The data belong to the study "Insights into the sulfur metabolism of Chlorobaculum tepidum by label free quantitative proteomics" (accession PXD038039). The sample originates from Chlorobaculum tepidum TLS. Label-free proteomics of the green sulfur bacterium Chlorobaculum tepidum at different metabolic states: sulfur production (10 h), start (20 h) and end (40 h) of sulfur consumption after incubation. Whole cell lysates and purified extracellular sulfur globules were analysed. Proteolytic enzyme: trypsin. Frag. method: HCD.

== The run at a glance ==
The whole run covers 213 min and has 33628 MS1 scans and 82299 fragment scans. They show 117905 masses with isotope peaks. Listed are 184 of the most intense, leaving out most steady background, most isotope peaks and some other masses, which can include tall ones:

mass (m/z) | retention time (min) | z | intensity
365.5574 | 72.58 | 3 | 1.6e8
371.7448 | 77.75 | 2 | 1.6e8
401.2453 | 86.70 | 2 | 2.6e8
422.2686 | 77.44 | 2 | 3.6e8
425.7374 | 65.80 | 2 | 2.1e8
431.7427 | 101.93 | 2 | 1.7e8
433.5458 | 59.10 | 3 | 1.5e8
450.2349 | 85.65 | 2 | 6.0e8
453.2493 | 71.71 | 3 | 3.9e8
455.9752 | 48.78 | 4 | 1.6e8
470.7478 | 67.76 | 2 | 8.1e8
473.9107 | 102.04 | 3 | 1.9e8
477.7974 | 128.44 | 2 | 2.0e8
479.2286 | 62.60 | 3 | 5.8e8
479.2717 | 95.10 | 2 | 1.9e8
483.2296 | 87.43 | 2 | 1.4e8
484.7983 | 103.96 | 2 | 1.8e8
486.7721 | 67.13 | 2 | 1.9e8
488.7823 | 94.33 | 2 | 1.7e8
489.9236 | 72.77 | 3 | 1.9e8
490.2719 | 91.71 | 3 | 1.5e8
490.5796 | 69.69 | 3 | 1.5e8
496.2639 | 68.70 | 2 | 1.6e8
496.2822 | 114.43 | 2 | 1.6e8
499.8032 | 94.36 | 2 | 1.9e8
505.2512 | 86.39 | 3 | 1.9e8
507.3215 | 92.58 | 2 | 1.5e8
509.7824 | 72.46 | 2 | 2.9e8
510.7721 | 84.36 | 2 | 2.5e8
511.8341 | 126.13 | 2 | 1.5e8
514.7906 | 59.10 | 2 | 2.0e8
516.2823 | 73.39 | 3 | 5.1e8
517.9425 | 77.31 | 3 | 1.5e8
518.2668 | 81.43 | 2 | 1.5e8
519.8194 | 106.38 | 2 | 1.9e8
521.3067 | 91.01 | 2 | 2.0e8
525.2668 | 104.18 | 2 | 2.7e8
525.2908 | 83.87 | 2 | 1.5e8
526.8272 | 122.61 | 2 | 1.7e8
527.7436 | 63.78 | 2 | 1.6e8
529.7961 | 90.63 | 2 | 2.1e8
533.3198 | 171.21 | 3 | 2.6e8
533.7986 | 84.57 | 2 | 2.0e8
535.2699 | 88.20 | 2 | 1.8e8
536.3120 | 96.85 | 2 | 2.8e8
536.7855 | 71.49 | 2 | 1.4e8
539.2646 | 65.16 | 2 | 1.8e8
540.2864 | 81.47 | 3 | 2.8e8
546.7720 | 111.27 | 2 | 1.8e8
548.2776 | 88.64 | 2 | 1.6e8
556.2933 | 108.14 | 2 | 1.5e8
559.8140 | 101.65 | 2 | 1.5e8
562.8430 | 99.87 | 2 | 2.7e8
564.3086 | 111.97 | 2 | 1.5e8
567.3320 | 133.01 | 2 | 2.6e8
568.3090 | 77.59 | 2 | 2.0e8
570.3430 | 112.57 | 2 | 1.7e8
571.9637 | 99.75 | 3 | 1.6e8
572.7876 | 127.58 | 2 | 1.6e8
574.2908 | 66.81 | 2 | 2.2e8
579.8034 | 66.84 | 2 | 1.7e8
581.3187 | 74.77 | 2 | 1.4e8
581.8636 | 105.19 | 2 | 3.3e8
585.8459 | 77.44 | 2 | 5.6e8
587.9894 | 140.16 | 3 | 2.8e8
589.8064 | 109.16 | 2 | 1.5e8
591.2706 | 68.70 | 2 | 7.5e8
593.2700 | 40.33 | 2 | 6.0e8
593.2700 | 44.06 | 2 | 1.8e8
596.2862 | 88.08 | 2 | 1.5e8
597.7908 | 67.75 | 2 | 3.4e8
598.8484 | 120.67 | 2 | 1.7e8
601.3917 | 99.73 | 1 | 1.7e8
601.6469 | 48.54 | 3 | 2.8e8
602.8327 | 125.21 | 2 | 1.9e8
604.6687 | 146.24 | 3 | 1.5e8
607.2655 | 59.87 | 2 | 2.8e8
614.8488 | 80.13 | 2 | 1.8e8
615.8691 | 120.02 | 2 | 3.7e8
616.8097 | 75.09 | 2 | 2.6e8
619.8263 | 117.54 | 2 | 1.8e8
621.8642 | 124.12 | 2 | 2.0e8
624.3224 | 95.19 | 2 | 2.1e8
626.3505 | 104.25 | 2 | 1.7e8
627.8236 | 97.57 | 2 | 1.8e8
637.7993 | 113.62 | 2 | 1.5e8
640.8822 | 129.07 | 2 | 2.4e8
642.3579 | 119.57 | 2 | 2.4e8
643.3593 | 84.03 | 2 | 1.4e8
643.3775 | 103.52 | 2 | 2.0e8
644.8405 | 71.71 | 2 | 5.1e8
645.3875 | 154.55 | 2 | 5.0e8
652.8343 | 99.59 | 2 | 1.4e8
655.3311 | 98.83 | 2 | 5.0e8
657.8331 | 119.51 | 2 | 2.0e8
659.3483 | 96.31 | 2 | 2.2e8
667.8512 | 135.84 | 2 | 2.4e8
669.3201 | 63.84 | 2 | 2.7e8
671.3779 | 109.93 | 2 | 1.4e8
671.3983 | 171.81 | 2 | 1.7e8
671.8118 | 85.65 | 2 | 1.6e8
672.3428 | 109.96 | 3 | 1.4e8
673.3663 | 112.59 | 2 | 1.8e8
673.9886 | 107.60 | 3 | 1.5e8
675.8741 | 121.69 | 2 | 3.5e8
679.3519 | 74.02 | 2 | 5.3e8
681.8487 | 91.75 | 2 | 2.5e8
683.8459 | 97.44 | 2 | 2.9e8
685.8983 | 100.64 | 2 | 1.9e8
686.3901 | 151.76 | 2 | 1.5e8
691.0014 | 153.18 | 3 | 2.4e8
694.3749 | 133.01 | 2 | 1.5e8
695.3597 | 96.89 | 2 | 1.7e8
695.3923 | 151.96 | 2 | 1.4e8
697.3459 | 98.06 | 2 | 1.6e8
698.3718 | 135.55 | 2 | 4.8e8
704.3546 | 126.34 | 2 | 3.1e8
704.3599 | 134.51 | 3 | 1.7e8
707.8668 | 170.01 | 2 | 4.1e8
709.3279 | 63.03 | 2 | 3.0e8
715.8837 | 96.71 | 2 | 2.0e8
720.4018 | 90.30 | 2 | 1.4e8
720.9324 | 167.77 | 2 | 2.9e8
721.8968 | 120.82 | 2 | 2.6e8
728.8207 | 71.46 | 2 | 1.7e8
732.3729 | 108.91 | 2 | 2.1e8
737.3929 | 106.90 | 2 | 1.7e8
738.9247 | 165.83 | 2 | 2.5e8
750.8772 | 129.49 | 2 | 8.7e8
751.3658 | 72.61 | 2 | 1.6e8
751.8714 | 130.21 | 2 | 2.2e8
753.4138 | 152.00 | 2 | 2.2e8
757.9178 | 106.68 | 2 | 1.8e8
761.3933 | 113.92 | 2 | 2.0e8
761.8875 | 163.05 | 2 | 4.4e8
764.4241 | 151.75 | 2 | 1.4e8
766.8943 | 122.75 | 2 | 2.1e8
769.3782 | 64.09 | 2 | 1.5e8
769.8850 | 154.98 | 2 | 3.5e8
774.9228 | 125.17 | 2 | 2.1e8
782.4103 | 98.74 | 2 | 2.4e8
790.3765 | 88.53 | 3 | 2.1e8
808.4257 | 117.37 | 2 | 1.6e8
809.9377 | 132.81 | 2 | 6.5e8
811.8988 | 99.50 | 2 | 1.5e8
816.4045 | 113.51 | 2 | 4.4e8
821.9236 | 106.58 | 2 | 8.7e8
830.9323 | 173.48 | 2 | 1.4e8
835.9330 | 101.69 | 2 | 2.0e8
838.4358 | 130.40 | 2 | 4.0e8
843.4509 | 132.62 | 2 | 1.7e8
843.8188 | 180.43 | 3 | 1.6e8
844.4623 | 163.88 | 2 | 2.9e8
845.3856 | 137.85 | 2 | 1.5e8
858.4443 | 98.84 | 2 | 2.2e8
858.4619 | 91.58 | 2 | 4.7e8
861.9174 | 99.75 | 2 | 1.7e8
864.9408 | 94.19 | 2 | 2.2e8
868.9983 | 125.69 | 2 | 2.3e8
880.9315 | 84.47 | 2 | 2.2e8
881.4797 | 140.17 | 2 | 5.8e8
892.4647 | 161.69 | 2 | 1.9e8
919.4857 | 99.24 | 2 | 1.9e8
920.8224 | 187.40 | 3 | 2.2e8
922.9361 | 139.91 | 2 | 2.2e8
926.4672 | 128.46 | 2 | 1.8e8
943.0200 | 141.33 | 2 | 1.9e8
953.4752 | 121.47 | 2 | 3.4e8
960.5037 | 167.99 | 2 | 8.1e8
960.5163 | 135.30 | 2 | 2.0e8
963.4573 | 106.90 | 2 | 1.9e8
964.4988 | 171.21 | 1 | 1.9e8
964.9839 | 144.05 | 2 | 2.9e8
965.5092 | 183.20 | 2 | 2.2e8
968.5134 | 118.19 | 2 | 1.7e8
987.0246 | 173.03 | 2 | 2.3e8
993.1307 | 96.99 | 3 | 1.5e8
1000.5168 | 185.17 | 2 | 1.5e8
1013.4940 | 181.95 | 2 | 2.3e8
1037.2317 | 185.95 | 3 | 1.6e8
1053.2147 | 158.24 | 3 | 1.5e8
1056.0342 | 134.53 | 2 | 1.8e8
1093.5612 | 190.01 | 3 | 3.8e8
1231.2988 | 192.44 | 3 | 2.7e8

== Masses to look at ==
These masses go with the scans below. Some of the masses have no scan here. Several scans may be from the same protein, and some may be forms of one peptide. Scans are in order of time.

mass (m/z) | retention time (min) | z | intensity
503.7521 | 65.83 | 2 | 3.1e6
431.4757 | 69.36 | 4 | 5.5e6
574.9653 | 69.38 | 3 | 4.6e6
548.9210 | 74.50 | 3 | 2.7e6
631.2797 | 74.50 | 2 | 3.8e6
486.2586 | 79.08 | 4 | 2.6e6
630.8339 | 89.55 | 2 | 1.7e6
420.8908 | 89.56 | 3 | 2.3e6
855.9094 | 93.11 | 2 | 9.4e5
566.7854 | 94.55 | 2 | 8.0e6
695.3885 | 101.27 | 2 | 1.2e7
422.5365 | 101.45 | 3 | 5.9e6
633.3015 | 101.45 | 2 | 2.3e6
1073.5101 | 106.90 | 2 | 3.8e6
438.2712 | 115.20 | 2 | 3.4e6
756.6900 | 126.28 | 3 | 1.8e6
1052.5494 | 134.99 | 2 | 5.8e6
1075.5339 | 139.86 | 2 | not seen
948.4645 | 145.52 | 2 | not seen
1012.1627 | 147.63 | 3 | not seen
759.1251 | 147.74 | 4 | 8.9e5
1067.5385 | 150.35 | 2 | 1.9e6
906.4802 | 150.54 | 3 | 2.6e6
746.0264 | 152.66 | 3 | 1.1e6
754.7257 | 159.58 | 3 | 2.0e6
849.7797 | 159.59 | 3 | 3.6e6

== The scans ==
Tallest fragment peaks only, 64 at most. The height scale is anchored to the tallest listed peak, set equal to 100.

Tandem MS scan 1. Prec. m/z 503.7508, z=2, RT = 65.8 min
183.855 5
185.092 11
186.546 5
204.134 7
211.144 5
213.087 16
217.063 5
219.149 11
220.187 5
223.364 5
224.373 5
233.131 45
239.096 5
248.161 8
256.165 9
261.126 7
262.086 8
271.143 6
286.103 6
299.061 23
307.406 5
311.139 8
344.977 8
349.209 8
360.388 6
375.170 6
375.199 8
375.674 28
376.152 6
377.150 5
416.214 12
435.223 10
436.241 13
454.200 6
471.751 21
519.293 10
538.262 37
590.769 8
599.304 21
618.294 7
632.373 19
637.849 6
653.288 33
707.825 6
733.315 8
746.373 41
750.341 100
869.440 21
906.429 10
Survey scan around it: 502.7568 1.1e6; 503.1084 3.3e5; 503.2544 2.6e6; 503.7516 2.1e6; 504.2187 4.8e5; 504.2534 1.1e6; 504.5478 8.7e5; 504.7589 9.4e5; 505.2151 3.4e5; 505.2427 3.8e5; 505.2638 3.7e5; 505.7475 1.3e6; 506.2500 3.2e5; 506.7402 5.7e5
Peak identities: 233.13: a2 | 248.16: y2 | 261.13: b2 | 349.21: y3 | 436.24: y4 | 471.75: prec-CH4SO++ | 599.30: y5 | 746.37: y6
Likeliest peptide: M[Oxidation]IFYSTTK (confidence 0.99)
Probably co-isolated: VGVPDYAER/2 at m/z 503.25, with 256.17: b3 | 375.20: y3 | 538.26: y4 | 653.29: y5 | 750.34: y6 | 906.43: y8

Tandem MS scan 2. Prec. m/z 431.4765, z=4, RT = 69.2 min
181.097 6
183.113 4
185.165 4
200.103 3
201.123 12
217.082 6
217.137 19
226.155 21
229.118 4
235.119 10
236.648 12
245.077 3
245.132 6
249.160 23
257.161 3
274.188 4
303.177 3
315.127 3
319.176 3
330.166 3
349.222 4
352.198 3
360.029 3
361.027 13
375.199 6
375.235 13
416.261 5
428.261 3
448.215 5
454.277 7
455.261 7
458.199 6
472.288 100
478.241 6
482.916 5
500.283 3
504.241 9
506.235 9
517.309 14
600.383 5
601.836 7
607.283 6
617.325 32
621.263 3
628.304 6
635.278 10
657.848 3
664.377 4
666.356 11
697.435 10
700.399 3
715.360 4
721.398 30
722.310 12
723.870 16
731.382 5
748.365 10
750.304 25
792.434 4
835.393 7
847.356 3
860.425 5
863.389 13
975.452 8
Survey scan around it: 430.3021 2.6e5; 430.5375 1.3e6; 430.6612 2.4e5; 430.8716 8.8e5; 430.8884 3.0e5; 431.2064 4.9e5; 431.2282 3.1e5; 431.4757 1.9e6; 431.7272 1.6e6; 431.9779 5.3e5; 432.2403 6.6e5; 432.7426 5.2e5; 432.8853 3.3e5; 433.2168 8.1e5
Peak identities: 236.65: y4++ | 249.16: a2 | 257.16: y2-NH3 | 274.19: y2 | 349.22: y6++ | 375.24: y3 | 454.28: y4-H2O | 455.26: y4-NH3 | 458.20: int DEGR | 472.29: y4 | 482.92: y12+++ | 506.24: int EGRY | 600.38: y5 | 601.84: y10++ | 657.85: y11-NH3++ | 666.36: y11++ | 697.44: y6 | 715.36: y12-NH3++ | 723.87: y12++
Likeliest peptide: YLDEGRYEPKPTVR (confidence 0.99)

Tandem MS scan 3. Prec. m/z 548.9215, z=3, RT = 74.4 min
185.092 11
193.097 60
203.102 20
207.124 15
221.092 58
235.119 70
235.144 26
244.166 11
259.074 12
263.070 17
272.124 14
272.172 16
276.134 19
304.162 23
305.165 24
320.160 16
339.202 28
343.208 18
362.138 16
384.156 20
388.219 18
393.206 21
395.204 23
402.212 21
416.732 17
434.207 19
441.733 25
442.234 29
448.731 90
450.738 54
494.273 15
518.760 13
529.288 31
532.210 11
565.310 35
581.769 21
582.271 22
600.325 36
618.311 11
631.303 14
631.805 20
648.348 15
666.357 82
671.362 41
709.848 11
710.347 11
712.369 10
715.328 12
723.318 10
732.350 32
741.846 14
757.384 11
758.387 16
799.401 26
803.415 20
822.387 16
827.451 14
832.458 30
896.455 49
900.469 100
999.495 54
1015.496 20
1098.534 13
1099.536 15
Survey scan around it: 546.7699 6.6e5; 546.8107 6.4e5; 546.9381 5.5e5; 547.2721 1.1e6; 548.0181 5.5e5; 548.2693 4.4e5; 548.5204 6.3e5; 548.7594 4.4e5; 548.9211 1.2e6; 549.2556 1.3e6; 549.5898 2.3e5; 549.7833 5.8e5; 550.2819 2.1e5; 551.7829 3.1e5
Peak identities: 193.10: a2 | 221.09: b2 | 320.16: int GYV | 362.14: int VM[Oxidation]D | 384.16: b3 | 393.21: y7-H2O++ | 395.20: y3 | 402.21: y7++ | 441.73: y8-H2O++ | 450.74: y8++ | 494.27: y4 | 565.31: y5 | 581.77: y10++ | 582.27: y10++ 13C | 631.30: y11++ | 631.81: y11++ 13C | 648.35: y6-H2O | 666.36: y6 | 803.42: y7 | 900.47: y8 | 1015.50: y9 | 1098.53: y10-CH4SO | 1099.54: y10-CH4SO 13C
Likeliest peptide: YGYVM[Oxidation]DPHTAVGYR (confidence 0.99)

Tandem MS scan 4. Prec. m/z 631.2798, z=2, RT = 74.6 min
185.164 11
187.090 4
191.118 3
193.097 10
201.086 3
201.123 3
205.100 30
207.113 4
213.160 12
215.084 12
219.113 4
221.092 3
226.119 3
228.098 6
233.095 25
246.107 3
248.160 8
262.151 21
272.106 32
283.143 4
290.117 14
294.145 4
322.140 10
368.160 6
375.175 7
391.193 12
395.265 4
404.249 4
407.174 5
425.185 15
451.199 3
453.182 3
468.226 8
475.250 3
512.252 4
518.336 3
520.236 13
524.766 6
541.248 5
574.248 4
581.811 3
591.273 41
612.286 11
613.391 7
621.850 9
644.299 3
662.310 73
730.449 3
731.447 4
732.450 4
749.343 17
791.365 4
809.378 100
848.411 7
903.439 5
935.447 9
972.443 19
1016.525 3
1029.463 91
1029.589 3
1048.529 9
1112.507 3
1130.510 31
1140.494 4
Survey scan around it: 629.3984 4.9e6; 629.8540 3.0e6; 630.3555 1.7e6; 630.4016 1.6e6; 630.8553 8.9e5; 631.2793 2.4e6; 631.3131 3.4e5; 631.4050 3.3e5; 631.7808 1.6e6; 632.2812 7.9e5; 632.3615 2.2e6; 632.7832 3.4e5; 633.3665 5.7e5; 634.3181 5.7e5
Peak identities: 191.12: int FA-CO | 193.10: int GY-CO | 201.09: int AE | 205.10: a2 | 215.08: b2-H2O | 219.11: int FA | 221.09: int GY | 233.10: b2 | 262.15: y2 | 272.11: b3-H2O | 290.12: b3 | 322.14: int TGY | 368.16: int GYF | 391.19: y3 | 425.19: a4 | 453.18: b4 | 520.24: y4 | 574.25: y5-NH3 | 591.27: y5 | 644.30: y6-H2O | 662.31: y6 | 791.37: y7-H2O | 809.38: y7 | 972.44: y8 | 1029.46: y9 | 1112.51: y10-H2O | 1130.51: y10
Likeliest peptide: MTGYFAAEESR (confidence 0.99)
Probably co-isolated: SSALDAELAQEK/2 at m/z 631.32, with 246.11: b3 | 475.25: y4 | 903.44: y8 | 1016.53: y9

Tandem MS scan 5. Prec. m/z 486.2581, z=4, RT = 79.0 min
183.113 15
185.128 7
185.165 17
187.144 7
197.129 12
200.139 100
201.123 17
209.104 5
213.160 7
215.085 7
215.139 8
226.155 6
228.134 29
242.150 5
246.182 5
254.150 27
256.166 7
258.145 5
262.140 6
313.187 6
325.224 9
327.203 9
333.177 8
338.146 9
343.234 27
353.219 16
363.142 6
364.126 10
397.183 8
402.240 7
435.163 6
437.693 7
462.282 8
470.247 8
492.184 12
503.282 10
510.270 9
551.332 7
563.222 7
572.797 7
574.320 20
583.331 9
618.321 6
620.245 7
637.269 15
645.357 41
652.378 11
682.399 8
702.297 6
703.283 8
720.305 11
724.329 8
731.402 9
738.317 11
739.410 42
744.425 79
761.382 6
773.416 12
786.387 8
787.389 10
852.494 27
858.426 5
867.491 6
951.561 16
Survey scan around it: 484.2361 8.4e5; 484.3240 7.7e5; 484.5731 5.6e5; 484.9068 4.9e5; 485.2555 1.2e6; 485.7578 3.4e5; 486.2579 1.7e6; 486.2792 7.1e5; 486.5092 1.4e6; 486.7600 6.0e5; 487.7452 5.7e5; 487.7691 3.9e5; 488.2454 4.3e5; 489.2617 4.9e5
Peak identities: 246.18: y2 | 254.15: int PGV | 256.17: int GVV | 325.22: y3-H2O | 343.23: y3 | 353.22: int PGVV | 363.14: b3-H2O | 364.13: b3-NH3 | 397.18: int STAH | 402.24: y12+++ | 435.16: b4-NH3 | 437.69: b10-H2O++ | 462.28: y4-H2O | 492.18: b5-NH3 | 551.33: y5 | 563.22: b6-NH3 | 620.25: b7-NH3 | 637.27: b7 | 652.38: y6 | 720.31: b8-H2O | 738.32: b8 | 739.41: y7 | 852.49: y8 | 951.56: y9
Likeliest peptide: QDHAGAGTPGVVLSTAHPVK (confidence 0.90)

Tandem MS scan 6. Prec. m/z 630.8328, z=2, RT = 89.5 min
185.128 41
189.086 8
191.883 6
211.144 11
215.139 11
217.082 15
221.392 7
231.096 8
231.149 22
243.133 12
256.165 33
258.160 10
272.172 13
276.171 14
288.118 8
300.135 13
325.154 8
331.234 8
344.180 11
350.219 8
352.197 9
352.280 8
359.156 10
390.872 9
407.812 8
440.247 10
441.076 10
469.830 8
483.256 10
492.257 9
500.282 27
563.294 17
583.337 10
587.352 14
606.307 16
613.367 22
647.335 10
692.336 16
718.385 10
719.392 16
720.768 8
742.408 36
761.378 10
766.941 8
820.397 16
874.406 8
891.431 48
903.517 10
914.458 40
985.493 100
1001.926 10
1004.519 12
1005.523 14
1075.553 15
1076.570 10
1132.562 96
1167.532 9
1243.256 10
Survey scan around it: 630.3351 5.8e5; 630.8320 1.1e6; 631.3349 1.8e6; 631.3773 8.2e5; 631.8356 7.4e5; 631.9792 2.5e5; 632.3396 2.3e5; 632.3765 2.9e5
Peak identities: 258.16: b2-H2O | 276.17: b2 | 483.26: y4-NH3 | 500.28: y4 | 613.37: y5 | 742.41: y6 | 761.38: b7 | 914.46: y8 | 985.49: y9 | 1132.56: y10
Likeliest peptide: KFAGDEIPLDR (confidence 0.99)
Probably co-isolated: ALAIAQEAGYPR/2 at m/z 630.34, with 185.13: b2 | 256.17: b3 | 272.17: y2 | 492.26: y4 | 563.29: y5 | 692.34: y6 | 820.40: y7 | 891.43: y8 | 1004.52: y9 | 1075.55: y10

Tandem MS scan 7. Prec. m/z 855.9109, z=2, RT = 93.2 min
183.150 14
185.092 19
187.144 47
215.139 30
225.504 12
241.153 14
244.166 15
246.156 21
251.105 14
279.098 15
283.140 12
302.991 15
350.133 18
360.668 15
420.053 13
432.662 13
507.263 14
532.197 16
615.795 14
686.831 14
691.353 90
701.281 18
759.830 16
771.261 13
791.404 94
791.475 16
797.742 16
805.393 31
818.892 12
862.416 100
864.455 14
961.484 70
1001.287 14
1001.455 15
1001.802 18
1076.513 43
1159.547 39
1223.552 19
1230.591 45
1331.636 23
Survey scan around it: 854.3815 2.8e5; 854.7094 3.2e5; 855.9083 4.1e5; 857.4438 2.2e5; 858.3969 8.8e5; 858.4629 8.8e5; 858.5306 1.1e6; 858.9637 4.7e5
Peak identities: 185.09: int PS | 187.14: a2 | 215.14: b2 | 246.16: y2 | 507.26: y4 | 691.35: y6 | 805.39: y7 | 862.42: y8 | 961.48: y9 | 1076.51: y10 | 1159.55: y11-CH4SO | 1223.55: y11 | 1230.59: y12-CH4SO | 1331.64: y13-CH4SO
Likeliest peptide: TLTTAM[Oxidation]DVGNPSNFAR (confidence 0.99)

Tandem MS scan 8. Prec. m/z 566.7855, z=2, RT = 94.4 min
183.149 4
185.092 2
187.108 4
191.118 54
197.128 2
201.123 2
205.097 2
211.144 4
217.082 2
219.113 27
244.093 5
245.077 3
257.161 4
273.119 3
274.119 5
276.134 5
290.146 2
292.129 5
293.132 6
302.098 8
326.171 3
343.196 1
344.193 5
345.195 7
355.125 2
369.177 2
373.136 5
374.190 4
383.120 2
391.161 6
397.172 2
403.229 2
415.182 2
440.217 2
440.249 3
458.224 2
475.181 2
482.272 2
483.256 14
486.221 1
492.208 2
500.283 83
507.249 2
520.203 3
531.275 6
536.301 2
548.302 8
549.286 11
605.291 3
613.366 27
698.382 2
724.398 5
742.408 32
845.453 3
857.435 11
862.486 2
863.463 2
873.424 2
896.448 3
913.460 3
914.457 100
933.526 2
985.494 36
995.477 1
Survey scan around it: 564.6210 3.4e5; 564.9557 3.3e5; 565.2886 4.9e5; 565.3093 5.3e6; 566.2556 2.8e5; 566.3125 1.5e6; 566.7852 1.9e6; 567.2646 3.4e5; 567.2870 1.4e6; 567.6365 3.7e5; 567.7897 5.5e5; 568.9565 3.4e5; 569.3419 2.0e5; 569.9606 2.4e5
Compared with scan 6, the neutral mass is about 128.09 Da lighter. Recurring here: that scan's y4, y5, y6, y8 and y9.
Peak identities: 183.15: int IP-CO | 191.12: a2 | 211.14: int IP | 217.08: int DE-CO | 219.11: b2 | 244.09: int AGD | 245.08: int DE | 273.12: y2-NH3 | 276.13: b3 | 290.15: y2 | 302.10: int GDE | 326.17: int PLD | 373.14: int AGDE | 391.16: b4 | 403.23: y3 | 415.18: int GDEI | 482.27: y4-H2O | 483.26: y4-NH3 | 492.21: a5 | 500.28: y4 | 520.20: b5 | 613.37: y5 | 724.40: y6-H2O | 742.41: y6 | 857.44: y7 | 896.45: y8-H2O | 914.46: y8 | 985.49: y9
Likeliest peptide: FAGDEIPLDR (confidence 0.99)

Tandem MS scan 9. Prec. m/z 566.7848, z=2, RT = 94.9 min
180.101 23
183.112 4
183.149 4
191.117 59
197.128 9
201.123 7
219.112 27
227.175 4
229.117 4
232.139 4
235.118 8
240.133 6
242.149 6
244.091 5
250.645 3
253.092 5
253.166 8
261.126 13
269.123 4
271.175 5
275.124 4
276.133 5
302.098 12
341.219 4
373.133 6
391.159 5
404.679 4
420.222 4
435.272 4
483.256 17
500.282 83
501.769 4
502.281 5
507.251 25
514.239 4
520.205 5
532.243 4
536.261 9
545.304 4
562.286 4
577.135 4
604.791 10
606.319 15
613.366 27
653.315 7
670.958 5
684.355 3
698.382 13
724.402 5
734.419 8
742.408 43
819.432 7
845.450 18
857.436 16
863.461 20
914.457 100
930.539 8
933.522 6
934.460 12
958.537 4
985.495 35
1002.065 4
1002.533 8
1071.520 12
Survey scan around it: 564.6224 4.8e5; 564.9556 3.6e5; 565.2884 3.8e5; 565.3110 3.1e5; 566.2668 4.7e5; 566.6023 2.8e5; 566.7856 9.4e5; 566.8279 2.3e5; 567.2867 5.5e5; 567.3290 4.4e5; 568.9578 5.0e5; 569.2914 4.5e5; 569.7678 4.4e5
The same precursor as scan 8. The peaks in common include scan 8's b4, b5, y4, y5, y6, y7, y8 and y9.
Peak identities: 191.12: a2 | 201.12: int LD-CO | 219.11: b2 | 229.12: int LD | 244.09: int AGD | 276.13: b3 | 302.10: int GDE | 373.13: int AGDE | 391.16: b4 | 483.26: y4-NH3 | 500.28: y4 | 520.21: b5 | 613.37: y5 | 724.40: y6-H2O | 742.41: y6 | 857.44: y7 | 914.46: y8 | 985.50: y9
Likeliest peptide: FAGDEIPLDR (confidence 0.99)

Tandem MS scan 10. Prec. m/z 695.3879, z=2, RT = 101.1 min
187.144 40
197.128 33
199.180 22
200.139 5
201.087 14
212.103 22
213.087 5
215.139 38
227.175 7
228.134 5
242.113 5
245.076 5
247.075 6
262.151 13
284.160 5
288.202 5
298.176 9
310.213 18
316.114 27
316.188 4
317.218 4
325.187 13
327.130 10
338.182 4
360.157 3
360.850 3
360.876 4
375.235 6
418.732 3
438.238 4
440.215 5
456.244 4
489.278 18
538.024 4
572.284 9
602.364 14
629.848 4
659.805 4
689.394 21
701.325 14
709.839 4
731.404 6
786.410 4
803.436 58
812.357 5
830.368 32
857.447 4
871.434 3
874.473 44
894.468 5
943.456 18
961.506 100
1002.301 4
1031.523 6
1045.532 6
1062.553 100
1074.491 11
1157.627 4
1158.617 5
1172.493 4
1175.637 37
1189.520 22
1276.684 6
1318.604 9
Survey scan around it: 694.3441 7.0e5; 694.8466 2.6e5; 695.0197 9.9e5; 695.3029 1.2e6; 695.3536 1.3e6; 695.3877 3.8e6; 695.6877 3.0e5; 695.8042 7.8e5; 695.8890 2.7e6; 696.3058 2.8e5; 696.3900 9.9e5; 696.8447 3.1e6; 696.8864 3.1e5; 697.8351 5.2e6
Peak identities: 187.14: a2 | 197.13: b2-H2O | 200.14: int IN-CO | 215.14: b2 | 228.13: int IN | 262.15: y2 | 298.18: int TLT-H2O | 310.21: b3-H2O | 316.19: int TLT | 375.24: y3 | 489.28: y4 | 602.36: y5 | 689.39: y6 | 786.41: y7-NH3 | 803.44: y7 | 857.45: y8-NH3 | 874.47: y8 | 961.51: y9 | 1045.53: y10-NH3 | 1062.55: y10 | 1157.63: y11-H2O | 1158.62: y11-NH3 | 1175.64: y11 | 1276.68: y12
Likeliest peptide: LTLTSANSINISR (confidence 0.99)

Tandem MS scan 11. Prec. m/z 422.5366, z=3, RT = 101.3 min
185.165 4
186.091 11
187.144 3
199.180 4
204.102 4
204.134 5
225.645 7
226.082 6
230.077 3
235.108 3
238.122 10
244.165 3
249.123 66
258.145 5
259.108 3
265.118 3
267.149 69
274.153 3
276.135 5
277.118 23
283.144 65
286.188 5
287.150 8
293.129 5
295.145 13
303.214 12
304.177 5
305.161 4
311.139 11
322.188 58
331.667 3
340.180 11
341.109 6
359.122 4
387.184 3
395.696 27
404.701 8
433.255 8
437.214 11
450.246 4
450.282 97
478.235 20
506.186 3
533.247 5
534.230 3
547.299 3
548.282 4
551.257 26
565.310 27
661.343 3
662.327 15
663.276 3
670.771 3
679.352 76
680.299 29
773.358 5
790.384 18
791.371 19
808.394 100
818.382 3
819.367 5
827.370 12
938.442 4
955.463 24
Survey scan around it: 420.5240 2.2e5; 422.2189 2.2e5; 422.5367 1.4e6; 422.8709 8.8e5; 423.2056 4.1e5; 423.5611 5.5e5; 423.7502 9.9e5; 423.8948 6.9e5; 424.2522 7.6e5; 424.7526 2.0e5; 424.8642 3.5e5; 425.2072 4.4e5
Peak identities: 225.65: y3++ | 230.08: int ND | 249.12: int FE-CO | 259.11: int FE-H2O | 267.15: int FF-CO | 274.15: y4-H2O++ | 277.12: int FE | 283.14: a2 | 286.19: y2-NH3 | 293.13: b2-H2O | 295.15: int FF | 303.21: y2 | 304.18: int FR | 311.14: b2 | 331.67: y5-NH3++ | 340.18: y5++ | 341.11: int END-H2O | 359.12: int END | 395.70: y6-H2O++ | 404.70: y6++ | 433.26: y3-NH3 | 450.28: y3 | 478.24: y7++ | 506.19: int FEND | 533.25: int NDFR | 547.30: y4-H2O | 548.28: y4-NH3 | 565.31: y4 | 661.34: y5-H2O | 662.33: y5-NH3 | 679.35: y5 | 790.38: y6-H2O | 791.37: y6-NH3 | 808.39: y6 | 938.44: y7-NH3 | 955.46: y7
Likeliest peptide: YFFENDFRK (confidence 0.99)

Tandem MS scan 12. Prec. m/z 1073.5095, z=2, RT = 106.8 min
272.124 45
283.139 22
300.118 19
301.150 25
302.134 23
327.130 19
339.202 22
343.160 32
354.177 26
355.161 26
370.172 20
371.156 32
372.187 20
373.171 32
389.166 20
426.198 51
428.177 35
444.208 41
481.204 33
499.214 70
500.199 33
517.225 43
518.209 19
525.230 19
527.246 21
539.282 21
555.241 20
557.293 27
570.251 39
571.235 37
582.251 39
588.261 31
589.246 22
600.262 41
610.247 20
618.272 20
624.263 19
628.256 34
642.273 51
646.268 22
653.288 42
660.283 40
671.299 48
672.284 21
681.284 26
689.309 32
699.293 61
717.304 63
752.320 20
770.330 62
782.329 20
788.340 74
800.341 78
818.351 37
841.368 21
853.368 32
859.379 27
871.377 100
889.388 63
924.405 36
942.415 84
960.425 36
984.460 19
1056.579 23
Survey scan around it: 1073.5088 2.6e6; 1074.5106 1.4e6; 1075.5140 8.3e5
Peak identities: none
Likeliest peptide: unknown

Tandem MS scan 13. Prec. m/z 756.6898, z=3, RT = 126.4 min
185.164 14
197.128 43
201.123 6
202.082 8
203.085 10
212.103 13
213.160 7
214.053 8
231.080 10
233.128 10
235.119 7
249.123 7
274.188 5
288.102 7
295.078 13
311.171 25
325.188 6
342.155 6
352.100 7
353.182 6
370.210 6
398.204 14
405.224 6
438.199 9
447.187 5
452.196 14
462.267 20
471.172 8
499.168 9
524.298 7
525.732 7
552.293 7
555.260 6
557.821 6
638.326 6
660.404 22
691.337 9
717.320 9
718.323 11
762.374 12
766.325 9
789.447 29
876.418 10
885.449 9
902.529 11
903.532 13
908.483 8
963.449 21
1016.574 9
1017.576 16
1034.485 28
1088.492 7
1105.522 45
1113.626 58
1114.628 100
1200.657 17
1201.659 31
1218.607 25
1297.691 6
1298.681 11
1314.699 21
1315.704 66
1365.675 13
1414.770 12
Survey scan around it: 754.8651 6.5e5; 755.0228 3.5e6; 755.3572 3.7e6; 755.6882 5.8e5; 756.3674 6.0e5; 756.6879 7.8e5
Peak identities: 231.08: b2-CH4SO | 288.10: b3-CH4SO | 295.08: b2 | 342.16: int GHF | 352.10: b3 | 405.22: int PIGH | 452.20: b8++ | 462.27: y4 | 471.17: a4 | 499.17: b4 | 525.73: b9++ | 552.29: int PIGHF | 691.34: y6 | 762.37: y7 | 766.33: b7 | 876.42: y8 | 885.45: y17++ | 963.45: y9 | 1034.49: y10 | 1088.49: y11-NH3 | 1105.52: y11 | 1218.61: y12 | 1365.68: y13
Likeliest peptide: M[Oxidation]M[Oxidation]GFPIGHFIAASNANDSVTR (confidence 0.99)

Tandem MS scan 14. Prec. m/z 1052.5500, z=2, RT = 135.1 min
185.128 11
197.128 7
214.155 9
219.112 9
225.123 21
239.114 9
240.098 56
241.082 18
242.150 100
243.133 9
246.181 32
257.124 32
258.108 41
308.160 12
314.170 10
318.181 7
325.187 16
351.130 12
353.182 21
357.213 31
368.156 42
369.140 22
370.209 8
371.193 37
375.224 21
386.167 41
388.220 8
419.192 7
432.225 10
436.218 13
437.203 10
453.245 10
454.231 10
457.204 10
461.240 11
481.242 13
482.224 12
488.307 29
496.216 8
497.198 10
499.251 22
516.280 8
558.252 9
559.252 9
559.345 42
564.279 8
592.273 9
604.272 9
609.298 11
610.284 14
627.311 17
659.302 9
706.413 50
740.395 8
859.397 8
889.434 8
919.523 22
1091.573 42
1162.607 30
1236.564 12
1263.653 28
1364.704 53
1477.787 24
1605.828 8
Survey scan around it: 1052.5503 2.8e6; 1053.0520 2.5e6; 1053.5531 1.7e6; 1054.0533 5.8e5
Peak identities: 185.13: int AL | 214.16: a2 | 219.11: int FA | 225.12: b2-NH3 | 240.10: int QE-H2O | 242.15: b2 | 243.13: int LE | 246.18: y2 | 257.12: int QQ | 258.11: int QE | 314.17: int ALE | 318.18: int VFA | 353.18: b3-H2O | 357.21: y3-H2O | 368.16: int QEQ-H2O | 370.21: int QQL | 371.19: b3 | 375.22: y3 | 386.17: int QEQ | 432.23: int NVFA | 461.24: int FALE | 481.24: b4-H2O | 482.22: b4-NH3 | 488.31: y4 | 499.25: b4 | 559.35: y5 | 609.30: b5-H2O | 610.28: b5-NH3 | 627.31: b5 | 706.41: y6 | 740.40: b6 | 919.52: y8 | 1091.57: y10 | 1162.61: y11 | 1263.65: y12 | 1364.70: y13 | 1477.79: y14
Likeliest peptide: LQEQQLTTAGDNVFALEVK (confidence 0.99)

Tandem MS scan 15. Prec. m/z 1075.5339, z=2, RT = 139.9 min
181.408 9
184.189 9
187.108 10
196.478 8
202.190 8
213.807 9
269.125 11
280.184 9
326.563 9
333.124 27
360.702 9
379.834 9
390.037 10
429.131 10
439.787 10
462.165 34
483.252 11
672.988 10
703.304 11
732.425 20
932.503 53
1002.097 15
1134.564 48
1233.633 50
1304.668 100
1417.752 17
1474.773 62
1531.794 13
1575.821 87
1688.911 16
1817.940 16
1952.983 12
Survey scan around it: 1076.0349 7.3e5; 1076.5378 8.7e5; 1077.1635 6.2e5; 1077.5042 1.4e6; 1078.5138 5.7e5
Peak identities: 187.11: int VS | 269.13: b3-CH4SO | 333.12: b3 | 462.17: b4 | 732.43: y6 | 932.50: y8 | 1134.56: y10 | 1233.63: y11 | 1304.67: y12 | 1417.75: y13 | 1474.77: y14 | 1575.82: y15 | 1688.91: y16 | 1817.94: y17
Likeliest peptide: M[Oxidation]GQEITGIAVSDAETLETIR (confidence 0.99)

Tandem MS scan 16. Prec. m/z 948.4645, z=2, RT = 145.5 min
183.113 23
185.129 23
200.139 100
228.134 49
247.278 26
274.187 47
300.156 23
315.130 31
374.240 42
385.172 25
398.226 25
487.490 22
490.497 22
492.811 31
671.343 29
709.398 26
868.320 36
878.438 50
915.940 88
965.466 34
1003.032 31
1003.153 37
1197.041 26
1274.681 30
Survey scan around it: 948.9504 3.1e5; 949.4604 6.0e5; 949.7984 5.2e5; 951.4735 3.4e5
Peak identities: none
Likeliest peptide: not identified

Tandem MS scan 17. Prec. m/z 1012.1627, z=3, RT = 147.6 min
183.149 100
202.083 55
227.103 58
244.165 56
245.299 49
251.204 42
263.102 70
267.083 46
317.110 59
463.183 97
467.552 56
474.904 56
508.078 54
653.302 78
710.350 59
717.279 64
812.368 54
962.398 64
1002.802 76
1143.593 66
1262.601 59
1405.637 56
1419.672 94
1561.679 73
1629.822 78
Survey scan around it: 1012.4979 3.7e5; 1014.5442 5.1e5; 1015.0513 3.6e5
Peak identities: 244.17: y2 | 263.10: b2 | 463.18: b4 | 653.30: b12++ | 710.35: y12++ | 717.28: int PETMEE | 1419.67: y12 | 1629.82: y14
Likeliest peptide: FDEAIKEATGNEVPLPETMEEIMSKPK with an M+1 precursor (confidence 0.55); else FDEAIKEATGN[Deamidated]EVPLPETMEEIMSKPK (confidence 0.05)

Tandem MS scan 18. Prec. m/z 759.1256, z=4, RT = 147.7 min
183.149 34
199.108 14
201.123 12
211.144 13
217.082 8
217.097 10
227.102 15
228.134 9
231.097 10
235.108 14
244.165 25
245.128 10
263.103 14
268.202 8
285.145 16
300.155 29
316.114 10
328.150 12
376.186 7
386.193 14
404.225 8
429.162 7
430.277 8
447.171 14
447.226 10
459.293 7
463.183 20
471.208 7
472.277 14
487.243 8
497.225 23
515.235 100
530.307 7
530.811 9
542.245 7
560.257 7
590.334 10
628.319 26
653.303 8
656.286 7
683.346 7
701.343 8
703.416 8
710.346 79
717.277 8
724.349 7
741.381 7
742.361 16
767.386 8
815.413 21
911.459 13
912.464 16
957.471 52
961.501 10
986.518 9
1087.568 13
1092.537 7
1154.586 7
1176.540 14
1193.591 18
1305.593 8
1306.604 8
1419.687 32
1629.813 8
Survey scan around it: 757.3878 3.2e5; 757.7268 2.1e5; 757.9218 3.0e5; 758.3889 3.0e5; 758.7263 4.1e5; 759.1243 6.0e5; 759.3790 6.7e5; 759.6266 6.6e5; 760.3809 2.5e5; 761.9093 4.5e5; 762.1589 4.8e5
Peak identities: 235.11: a2 | 244.17: y2 | 263.10: b2 | 316.11: int DEA | 328.15: int PET | 459.29: y4 | 463.18: b4 | 590.33: y5 | 653.30: b12++ | 701.34: y12-H2O++ | 703.42: y6 | 710.35: y12++ | 717.28: int PETMEE | 742.36: b14-H2O++ | 815.41: y14++ | 961.50: y8 | 1092.54: y9 | 1176.54: b11 | 1193.59: y10 | 1305.59: b12 | 1306.60: b12 13C | 1419.69: y12 | 1629.81: y14
Likeliest peptide: FDEAIKEATGNEVPLPETMEEIMSKPK (confidence 0.99)

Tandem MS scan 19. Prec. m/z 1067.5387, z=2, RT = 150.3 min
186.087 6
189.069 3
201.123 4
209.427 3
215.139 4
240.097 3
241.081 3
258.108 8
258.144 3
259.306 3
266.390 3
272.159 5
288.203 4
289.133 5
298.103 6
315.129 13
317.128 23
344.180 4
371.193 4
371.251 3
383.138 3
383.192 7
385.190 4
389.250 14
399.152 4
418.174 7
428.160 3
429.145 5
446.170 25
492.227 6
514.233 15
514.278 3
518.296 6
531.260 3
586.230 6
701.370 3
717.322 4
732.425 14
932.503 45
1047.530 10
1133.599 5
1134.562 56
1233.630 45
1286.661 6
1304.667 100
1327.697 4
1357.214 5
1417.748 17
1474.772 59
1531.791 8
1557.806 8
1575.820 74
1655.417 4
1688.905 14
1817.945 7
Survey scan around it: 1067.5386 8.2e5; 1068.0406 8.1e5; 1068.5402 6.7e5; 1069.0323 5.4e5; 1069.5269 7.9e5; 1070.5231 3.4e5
Relative to scan 15, this peptide measures about 15.99 Da lighter. Recurring here: that scan's y10, y11, y12, y13, y14, y15, y16 and y17. Moved by the same mass: scan 15's b3 to 317.13, b4 to 446.17.
Peak identities: 186.09: int GQ | 189.07: b2 | 215.14: int IT | 240.10: int QE-H2O | 258.11: int QE | 258.14: int AVS | 272.16: int ITG | 288.20: y2 | 289.13: a3 | 315.13: int GQE | 317.13: b3 | 344.18: int EIT | 371.19: int QEI | 389.25: y3 | 418.17: a4 | 428.16: b4-H2O | 429.15: b4-NH3 | 446.17: b4 | 518.30: y4 | 717.32: b7 | 732.43: y6 | 932.50: y8 | 1047.53: y9 | 1134.56: y10 | 1233.63: y11 | 1286.66: y12-H2O | 1304.67: y12 | 1417.75: y13 | 1474.77: y14 | 1557.81: y15-H2O | 1575.82: y15 | 1688.91: y16 | 1817.95: y17
Likeliest peptide: MGQEITGIAVSDAETLETIR (confidence 0.99)

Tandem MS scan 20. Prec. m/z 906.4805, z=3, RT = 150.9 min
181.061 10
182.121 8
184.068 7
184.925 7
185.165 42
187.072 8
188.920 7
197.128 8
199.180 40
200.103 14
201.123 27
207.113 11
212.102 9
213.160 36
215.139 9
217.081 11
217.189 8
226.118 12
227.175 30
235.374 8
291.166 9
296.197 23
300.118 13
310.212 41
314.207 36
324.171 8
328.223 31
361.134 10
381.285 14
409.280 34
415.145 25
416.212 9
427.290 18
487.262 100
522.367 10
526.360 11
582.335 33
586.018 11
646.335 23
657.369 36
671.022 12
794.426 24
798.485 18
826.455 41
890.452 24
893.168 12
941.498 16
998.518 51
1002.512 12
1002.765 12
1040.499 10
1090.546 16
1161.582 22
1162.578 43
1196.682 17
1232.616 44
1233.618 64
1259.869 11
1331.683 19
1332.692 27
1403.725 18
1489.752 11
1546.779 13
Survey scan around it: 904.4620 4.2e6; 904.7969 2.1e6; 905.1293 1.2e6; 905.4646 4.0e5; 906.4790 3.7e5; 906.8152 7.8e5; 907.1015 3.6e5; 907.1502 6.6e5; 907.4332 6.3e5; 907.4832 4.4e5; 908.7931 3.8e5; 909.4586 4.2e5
Peak identities: 185.17: int VL-CO | 197.13: int IT-H2O | 199.18: a2 | 201.12: int TV | 212.10: int PN | 213.16: int VL | 215.14: int IT | 217.08: int DT | 227.18: b2 | 296.20: int ITV-H2O | 310.21: b3-H2O | 314.21: int ITV | 328.22: b3 | 361.13: int TSGD | 409.28: b4-H2O | 427.29: b4 | 487.26: y4 | 522.37: b5-H2O | 582.34: y5-H2O | 657.37: y6 | 794.43: y7 | 941.50: y8 | 998.52: y9 | 1161.58: y10 | 1232.62: y11 | 1233.62: y11 13C | 1331.68: y12 | 1332.69: y12 13C | 1489.75: y14 | 1546.78: y15
Likeliest peptide: LITVLVATSGDTGSAVAYGFHGIPNTR (confidence 0.99)

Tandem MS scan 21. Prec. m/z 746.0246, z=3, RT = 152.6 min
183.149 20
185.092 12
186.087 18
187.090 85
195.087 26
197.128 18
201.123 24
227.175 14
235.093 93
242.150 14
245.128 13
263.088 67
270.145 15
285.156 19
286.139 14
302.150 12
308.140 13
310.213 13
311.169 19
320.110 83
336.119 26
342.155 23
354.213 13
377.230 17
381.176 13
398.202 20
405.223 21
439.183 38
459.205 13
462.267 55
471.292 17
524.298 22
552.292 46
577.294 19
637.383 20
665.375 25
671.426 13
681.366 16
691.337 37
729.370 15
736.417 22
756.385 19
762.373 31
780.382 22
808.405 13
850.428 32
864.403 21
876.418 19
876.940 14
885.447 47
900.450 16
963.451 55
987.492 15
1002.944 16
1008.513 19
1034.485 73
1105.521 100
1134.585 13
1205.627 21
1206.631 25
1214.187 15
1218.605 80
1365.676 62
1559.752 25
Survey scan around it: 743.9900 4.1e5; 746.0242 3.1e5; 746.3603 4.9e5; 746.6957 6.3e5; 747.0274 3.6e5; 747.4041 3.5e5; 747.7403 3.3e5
Against scan 13, the neutral mass is about 32.00 Da lighter. The peaks in common include scan 13's y7, y8, y9, y10, y11, y12, y13 and y17++. Shifted by that mass: scan 13's b2 to 263.09, b3 to 320.11.
Peak identities: 186.09: int NA | 195.09: int GH | 201.12: int VT | 235.09: a2 | 245.13: int FP | 263.09: b2 | 302.15: int GFP | 320.11: b3 | 342.16: int GHF | 405.22: int PIGH | 462.27: y4 | 552.29: int PIGHF | 577.29: y5 | 665.38: int PIGHFI | 691.34: y6 | 762.37: y7 | 780.38: y15++ | 876.42: y8 | 876.94: y17-NH3++ | 885.45: y17++ | 963.45: y9 | 987.49: y19++ | 1034.49: y10 | 1105.52: y11 | 1218.61: y12 | 1365.68: y13 | 1559.75: y15
Likeliest peptide: MMGFPIGHFIAASNANDSVTR (confidence 0.99)

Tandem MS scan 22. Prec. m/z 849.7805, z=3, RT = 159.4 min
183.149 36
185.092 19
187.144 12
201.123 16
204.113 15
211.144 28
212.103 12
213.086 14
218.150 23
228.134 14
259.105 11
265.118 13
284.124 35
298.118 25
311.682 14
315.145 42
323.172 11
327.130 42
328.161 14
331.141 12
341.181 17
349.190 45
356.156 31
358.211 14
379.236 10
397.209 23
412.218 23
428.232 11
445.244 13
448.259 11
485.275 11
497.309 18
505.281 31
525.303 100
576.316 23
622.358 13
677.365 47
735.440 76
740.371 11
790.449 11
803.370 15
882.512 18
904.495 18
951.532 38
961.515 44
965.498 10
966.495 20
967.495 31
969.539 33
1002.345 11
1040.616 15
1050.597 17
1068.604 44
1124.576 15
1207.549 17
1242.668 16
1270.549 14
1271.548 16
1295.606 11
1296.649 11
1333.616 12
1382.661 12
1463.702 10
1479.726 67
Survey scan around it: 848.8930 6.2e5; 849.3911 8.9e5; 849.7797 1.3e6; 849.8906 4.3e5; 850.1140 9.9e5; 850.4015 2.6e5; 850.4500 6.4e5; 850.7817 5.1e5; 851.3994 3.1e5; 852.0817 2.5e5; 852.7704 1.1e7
Peak identities: 183.15: int LP-CO | 185.09: int PS | 201.12: y2-NH3 | 211.14: int LP | 213.09: int PD | 218.15: y2 | 228.13: int NL | 259.11: int SGN | 284.12: int PDA | 311.68: b6++ | 323.17: b3-H2O | 341.18: b3 | 349.19: y3 | 356.16: int PSGN | 358.21: int PIF | 397.21: int PDAL | 412.22: b4 | 445.24: int PIFS | 448.26: y4 | 485.28: b9++ | 497.31: a5 | 505.28: y5 | 525.30: b5 | 576.32: y6 | 622.36: b6 | 677.37: y7 | 735.44: b7 | 740.37: y15++ | 790.45: y8 | 882.51: b8 | 904.50: y9 | 951.53: b9-H2O | 961.52: y10 | 969.54: b9 | 1040.62: a10 | 1050.60: b10-H2O | 1068.60: b10 | 1124.58: y11 | 1382.66: y14 | 1479.73: y15
Likeliest peptide: KPDALPIFSVPSGNYGNLTAGVMAK (confidence 0.99)

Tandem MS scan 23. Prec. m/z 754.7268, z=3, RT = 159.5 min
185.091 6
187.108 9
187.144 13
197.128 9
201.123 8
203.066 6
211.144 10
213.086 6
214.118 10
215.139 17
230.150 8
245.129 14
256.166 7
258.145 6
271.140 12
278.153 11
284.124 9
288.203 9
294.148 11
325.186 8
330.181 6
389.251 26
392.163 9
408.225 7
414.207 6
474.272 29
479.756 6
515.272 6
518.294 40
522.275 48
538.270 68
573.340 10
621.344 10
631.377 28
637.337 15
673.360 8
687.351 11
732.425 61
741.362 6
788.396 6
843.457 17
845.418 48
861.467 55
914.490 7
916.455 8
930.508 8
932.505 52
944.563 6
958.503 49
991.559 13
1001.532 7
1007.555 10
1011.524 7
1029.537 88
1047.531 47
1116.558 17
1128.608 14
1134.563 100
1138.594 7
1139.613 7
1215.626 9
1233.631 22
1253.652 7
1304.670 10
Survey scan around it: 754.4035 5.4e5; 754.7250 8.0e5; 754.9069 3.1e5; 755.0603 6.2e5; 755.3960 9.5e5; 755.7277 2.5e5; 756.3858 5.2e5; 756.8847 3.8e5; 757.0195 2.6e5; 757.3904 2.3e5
Relative to scan 19, this peptide measures about 128.10 Da heavier. The peaks in common include scan 19's y3, y4, y6, y8, y9, y10, y11 and y12. Moved by the same mass: scan 19's b7 to 845.42 (b8 here).
Peak identities: 187.11: int VS | 187.14: int IT-CO | 197.13: int IT-H2O | 203.07: int SD | 215.14: int IT | 258.15: int AVS | 288.20: y2 | 389.25: y3 | 414.21: b8-H2O++ | 479.76: b9++ | 515.27: b10++ | 518.29: y4 | 631.38: y5 | 687.35: b6 | 732.43: y6 | 788.40: b7 | 843.46: y7-H2O | 845.42: b8 | 861.47: y7 | 914.49: y8-H2O | 930.51: a9 | 932.51: y8 | 958.50: b9 | 1011.52: b10-H2O | 1029.54: b10 | 1047.53: y9 | 1116.56: y10-H2O | 1128.61: b11 | 1134.56: y10 | 1233.63: y11 | 1304.67: y12
Likeliest peptide: KMGQEITGIAVSDAETLETIR (confidence 0.99)
Probably co-isolated: VGVNM[Oxidation]GSLIVPFMK/2 at m/z 754.40, with 256.17: b3 | 278.15: y2 | 522.28: y4 | 621.34: y5 | 991.56: y9 | 1138.59: y10

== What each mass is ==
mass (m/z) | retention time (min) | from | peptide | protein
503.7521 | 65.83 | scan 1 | M[Oxidation]IFYSTTK | thrC
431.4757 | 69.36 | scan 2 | YLDEGRYEPKPTVR | thrC
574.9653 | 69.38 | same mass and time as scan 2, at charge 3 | YLDEGRYEPKPTVR | thrC
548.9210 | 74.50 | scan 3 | YGYVM[Oxidation]DPHTAVGYR | thrC
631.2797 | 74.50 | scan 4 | MTGYFAAEESR | thrC
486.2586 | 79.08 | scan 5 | QDHAGAGTPGVVLSTAHPVK | thrC
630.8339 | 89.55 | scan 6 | KFAGDEIPLDR | thrC
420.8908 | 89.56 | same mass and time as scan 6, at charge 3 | KFAGDEIPLDR | thrC
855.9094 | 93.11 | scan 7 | TLTTAM[Oxidation]DVGNPSNFAR | thrC
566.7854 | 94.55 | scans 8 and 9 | FAGDEIPLDR | thrC
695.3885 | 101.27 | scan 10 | LTLTSANSINISR | thrC
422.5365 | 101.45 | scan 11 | YFFENDFRK | thrC
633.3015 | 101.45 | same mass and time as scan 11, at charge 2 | YFFENDFRK | thrC
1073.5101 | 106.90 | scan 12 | not assigned | -
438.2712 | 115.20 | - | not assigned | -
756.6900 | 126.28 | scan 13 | M[Oxidation]M[Oxidation]GFPIGHFIAASNANDSVTR | thrC
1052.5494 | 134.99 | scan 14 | LQEQQLTTAGDNVFALEVK | thrC
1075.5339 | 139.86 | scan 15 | M[Oxidation]GQEITGIAVSDAETLETIR | thrC
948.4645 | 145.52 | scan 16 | not assigned | -
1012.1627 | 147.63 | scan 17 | FDEAIKEATGNEVPLPETMEEIMSKPK with an M+1 precursor (uncertain) | thrC, if the peptide is right
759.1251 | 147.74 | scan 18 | FDEAIKEATGNEVPLPETMEEIMSKPK | thrC
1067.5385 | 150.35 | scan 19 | MGQEITGIAVSDAETLETIR | thrC
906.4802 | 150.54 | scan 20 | LITVLVATSGDTGSAVAYGFHGIPNTR | thrC
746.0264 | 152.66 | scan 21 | MMGFPIGHFIAASNANDSVTR | thrC
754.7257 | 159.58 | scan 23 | KMGQEITGIAVSDAETLETIR | thrC
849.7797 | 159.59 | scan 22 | KPDALPIFSVPSGNYGNLTAGVMAK | thrC

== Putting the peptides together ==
- Scans 1, 2, 3, 4, 5, 6, 7, 8, 9, 10, 11, 13, 14, 15, 18, 19, 20, 21, 22 and 23: 17 peptides of Threonine synthase (thrC, Q8KAW6). These scans cover residues 1-8, 61-71, 117-154, 167-185, 208-220, 239-314, 317-345, 351-364 and 371-417 of its 441 residues. Scan 17 may belong here too.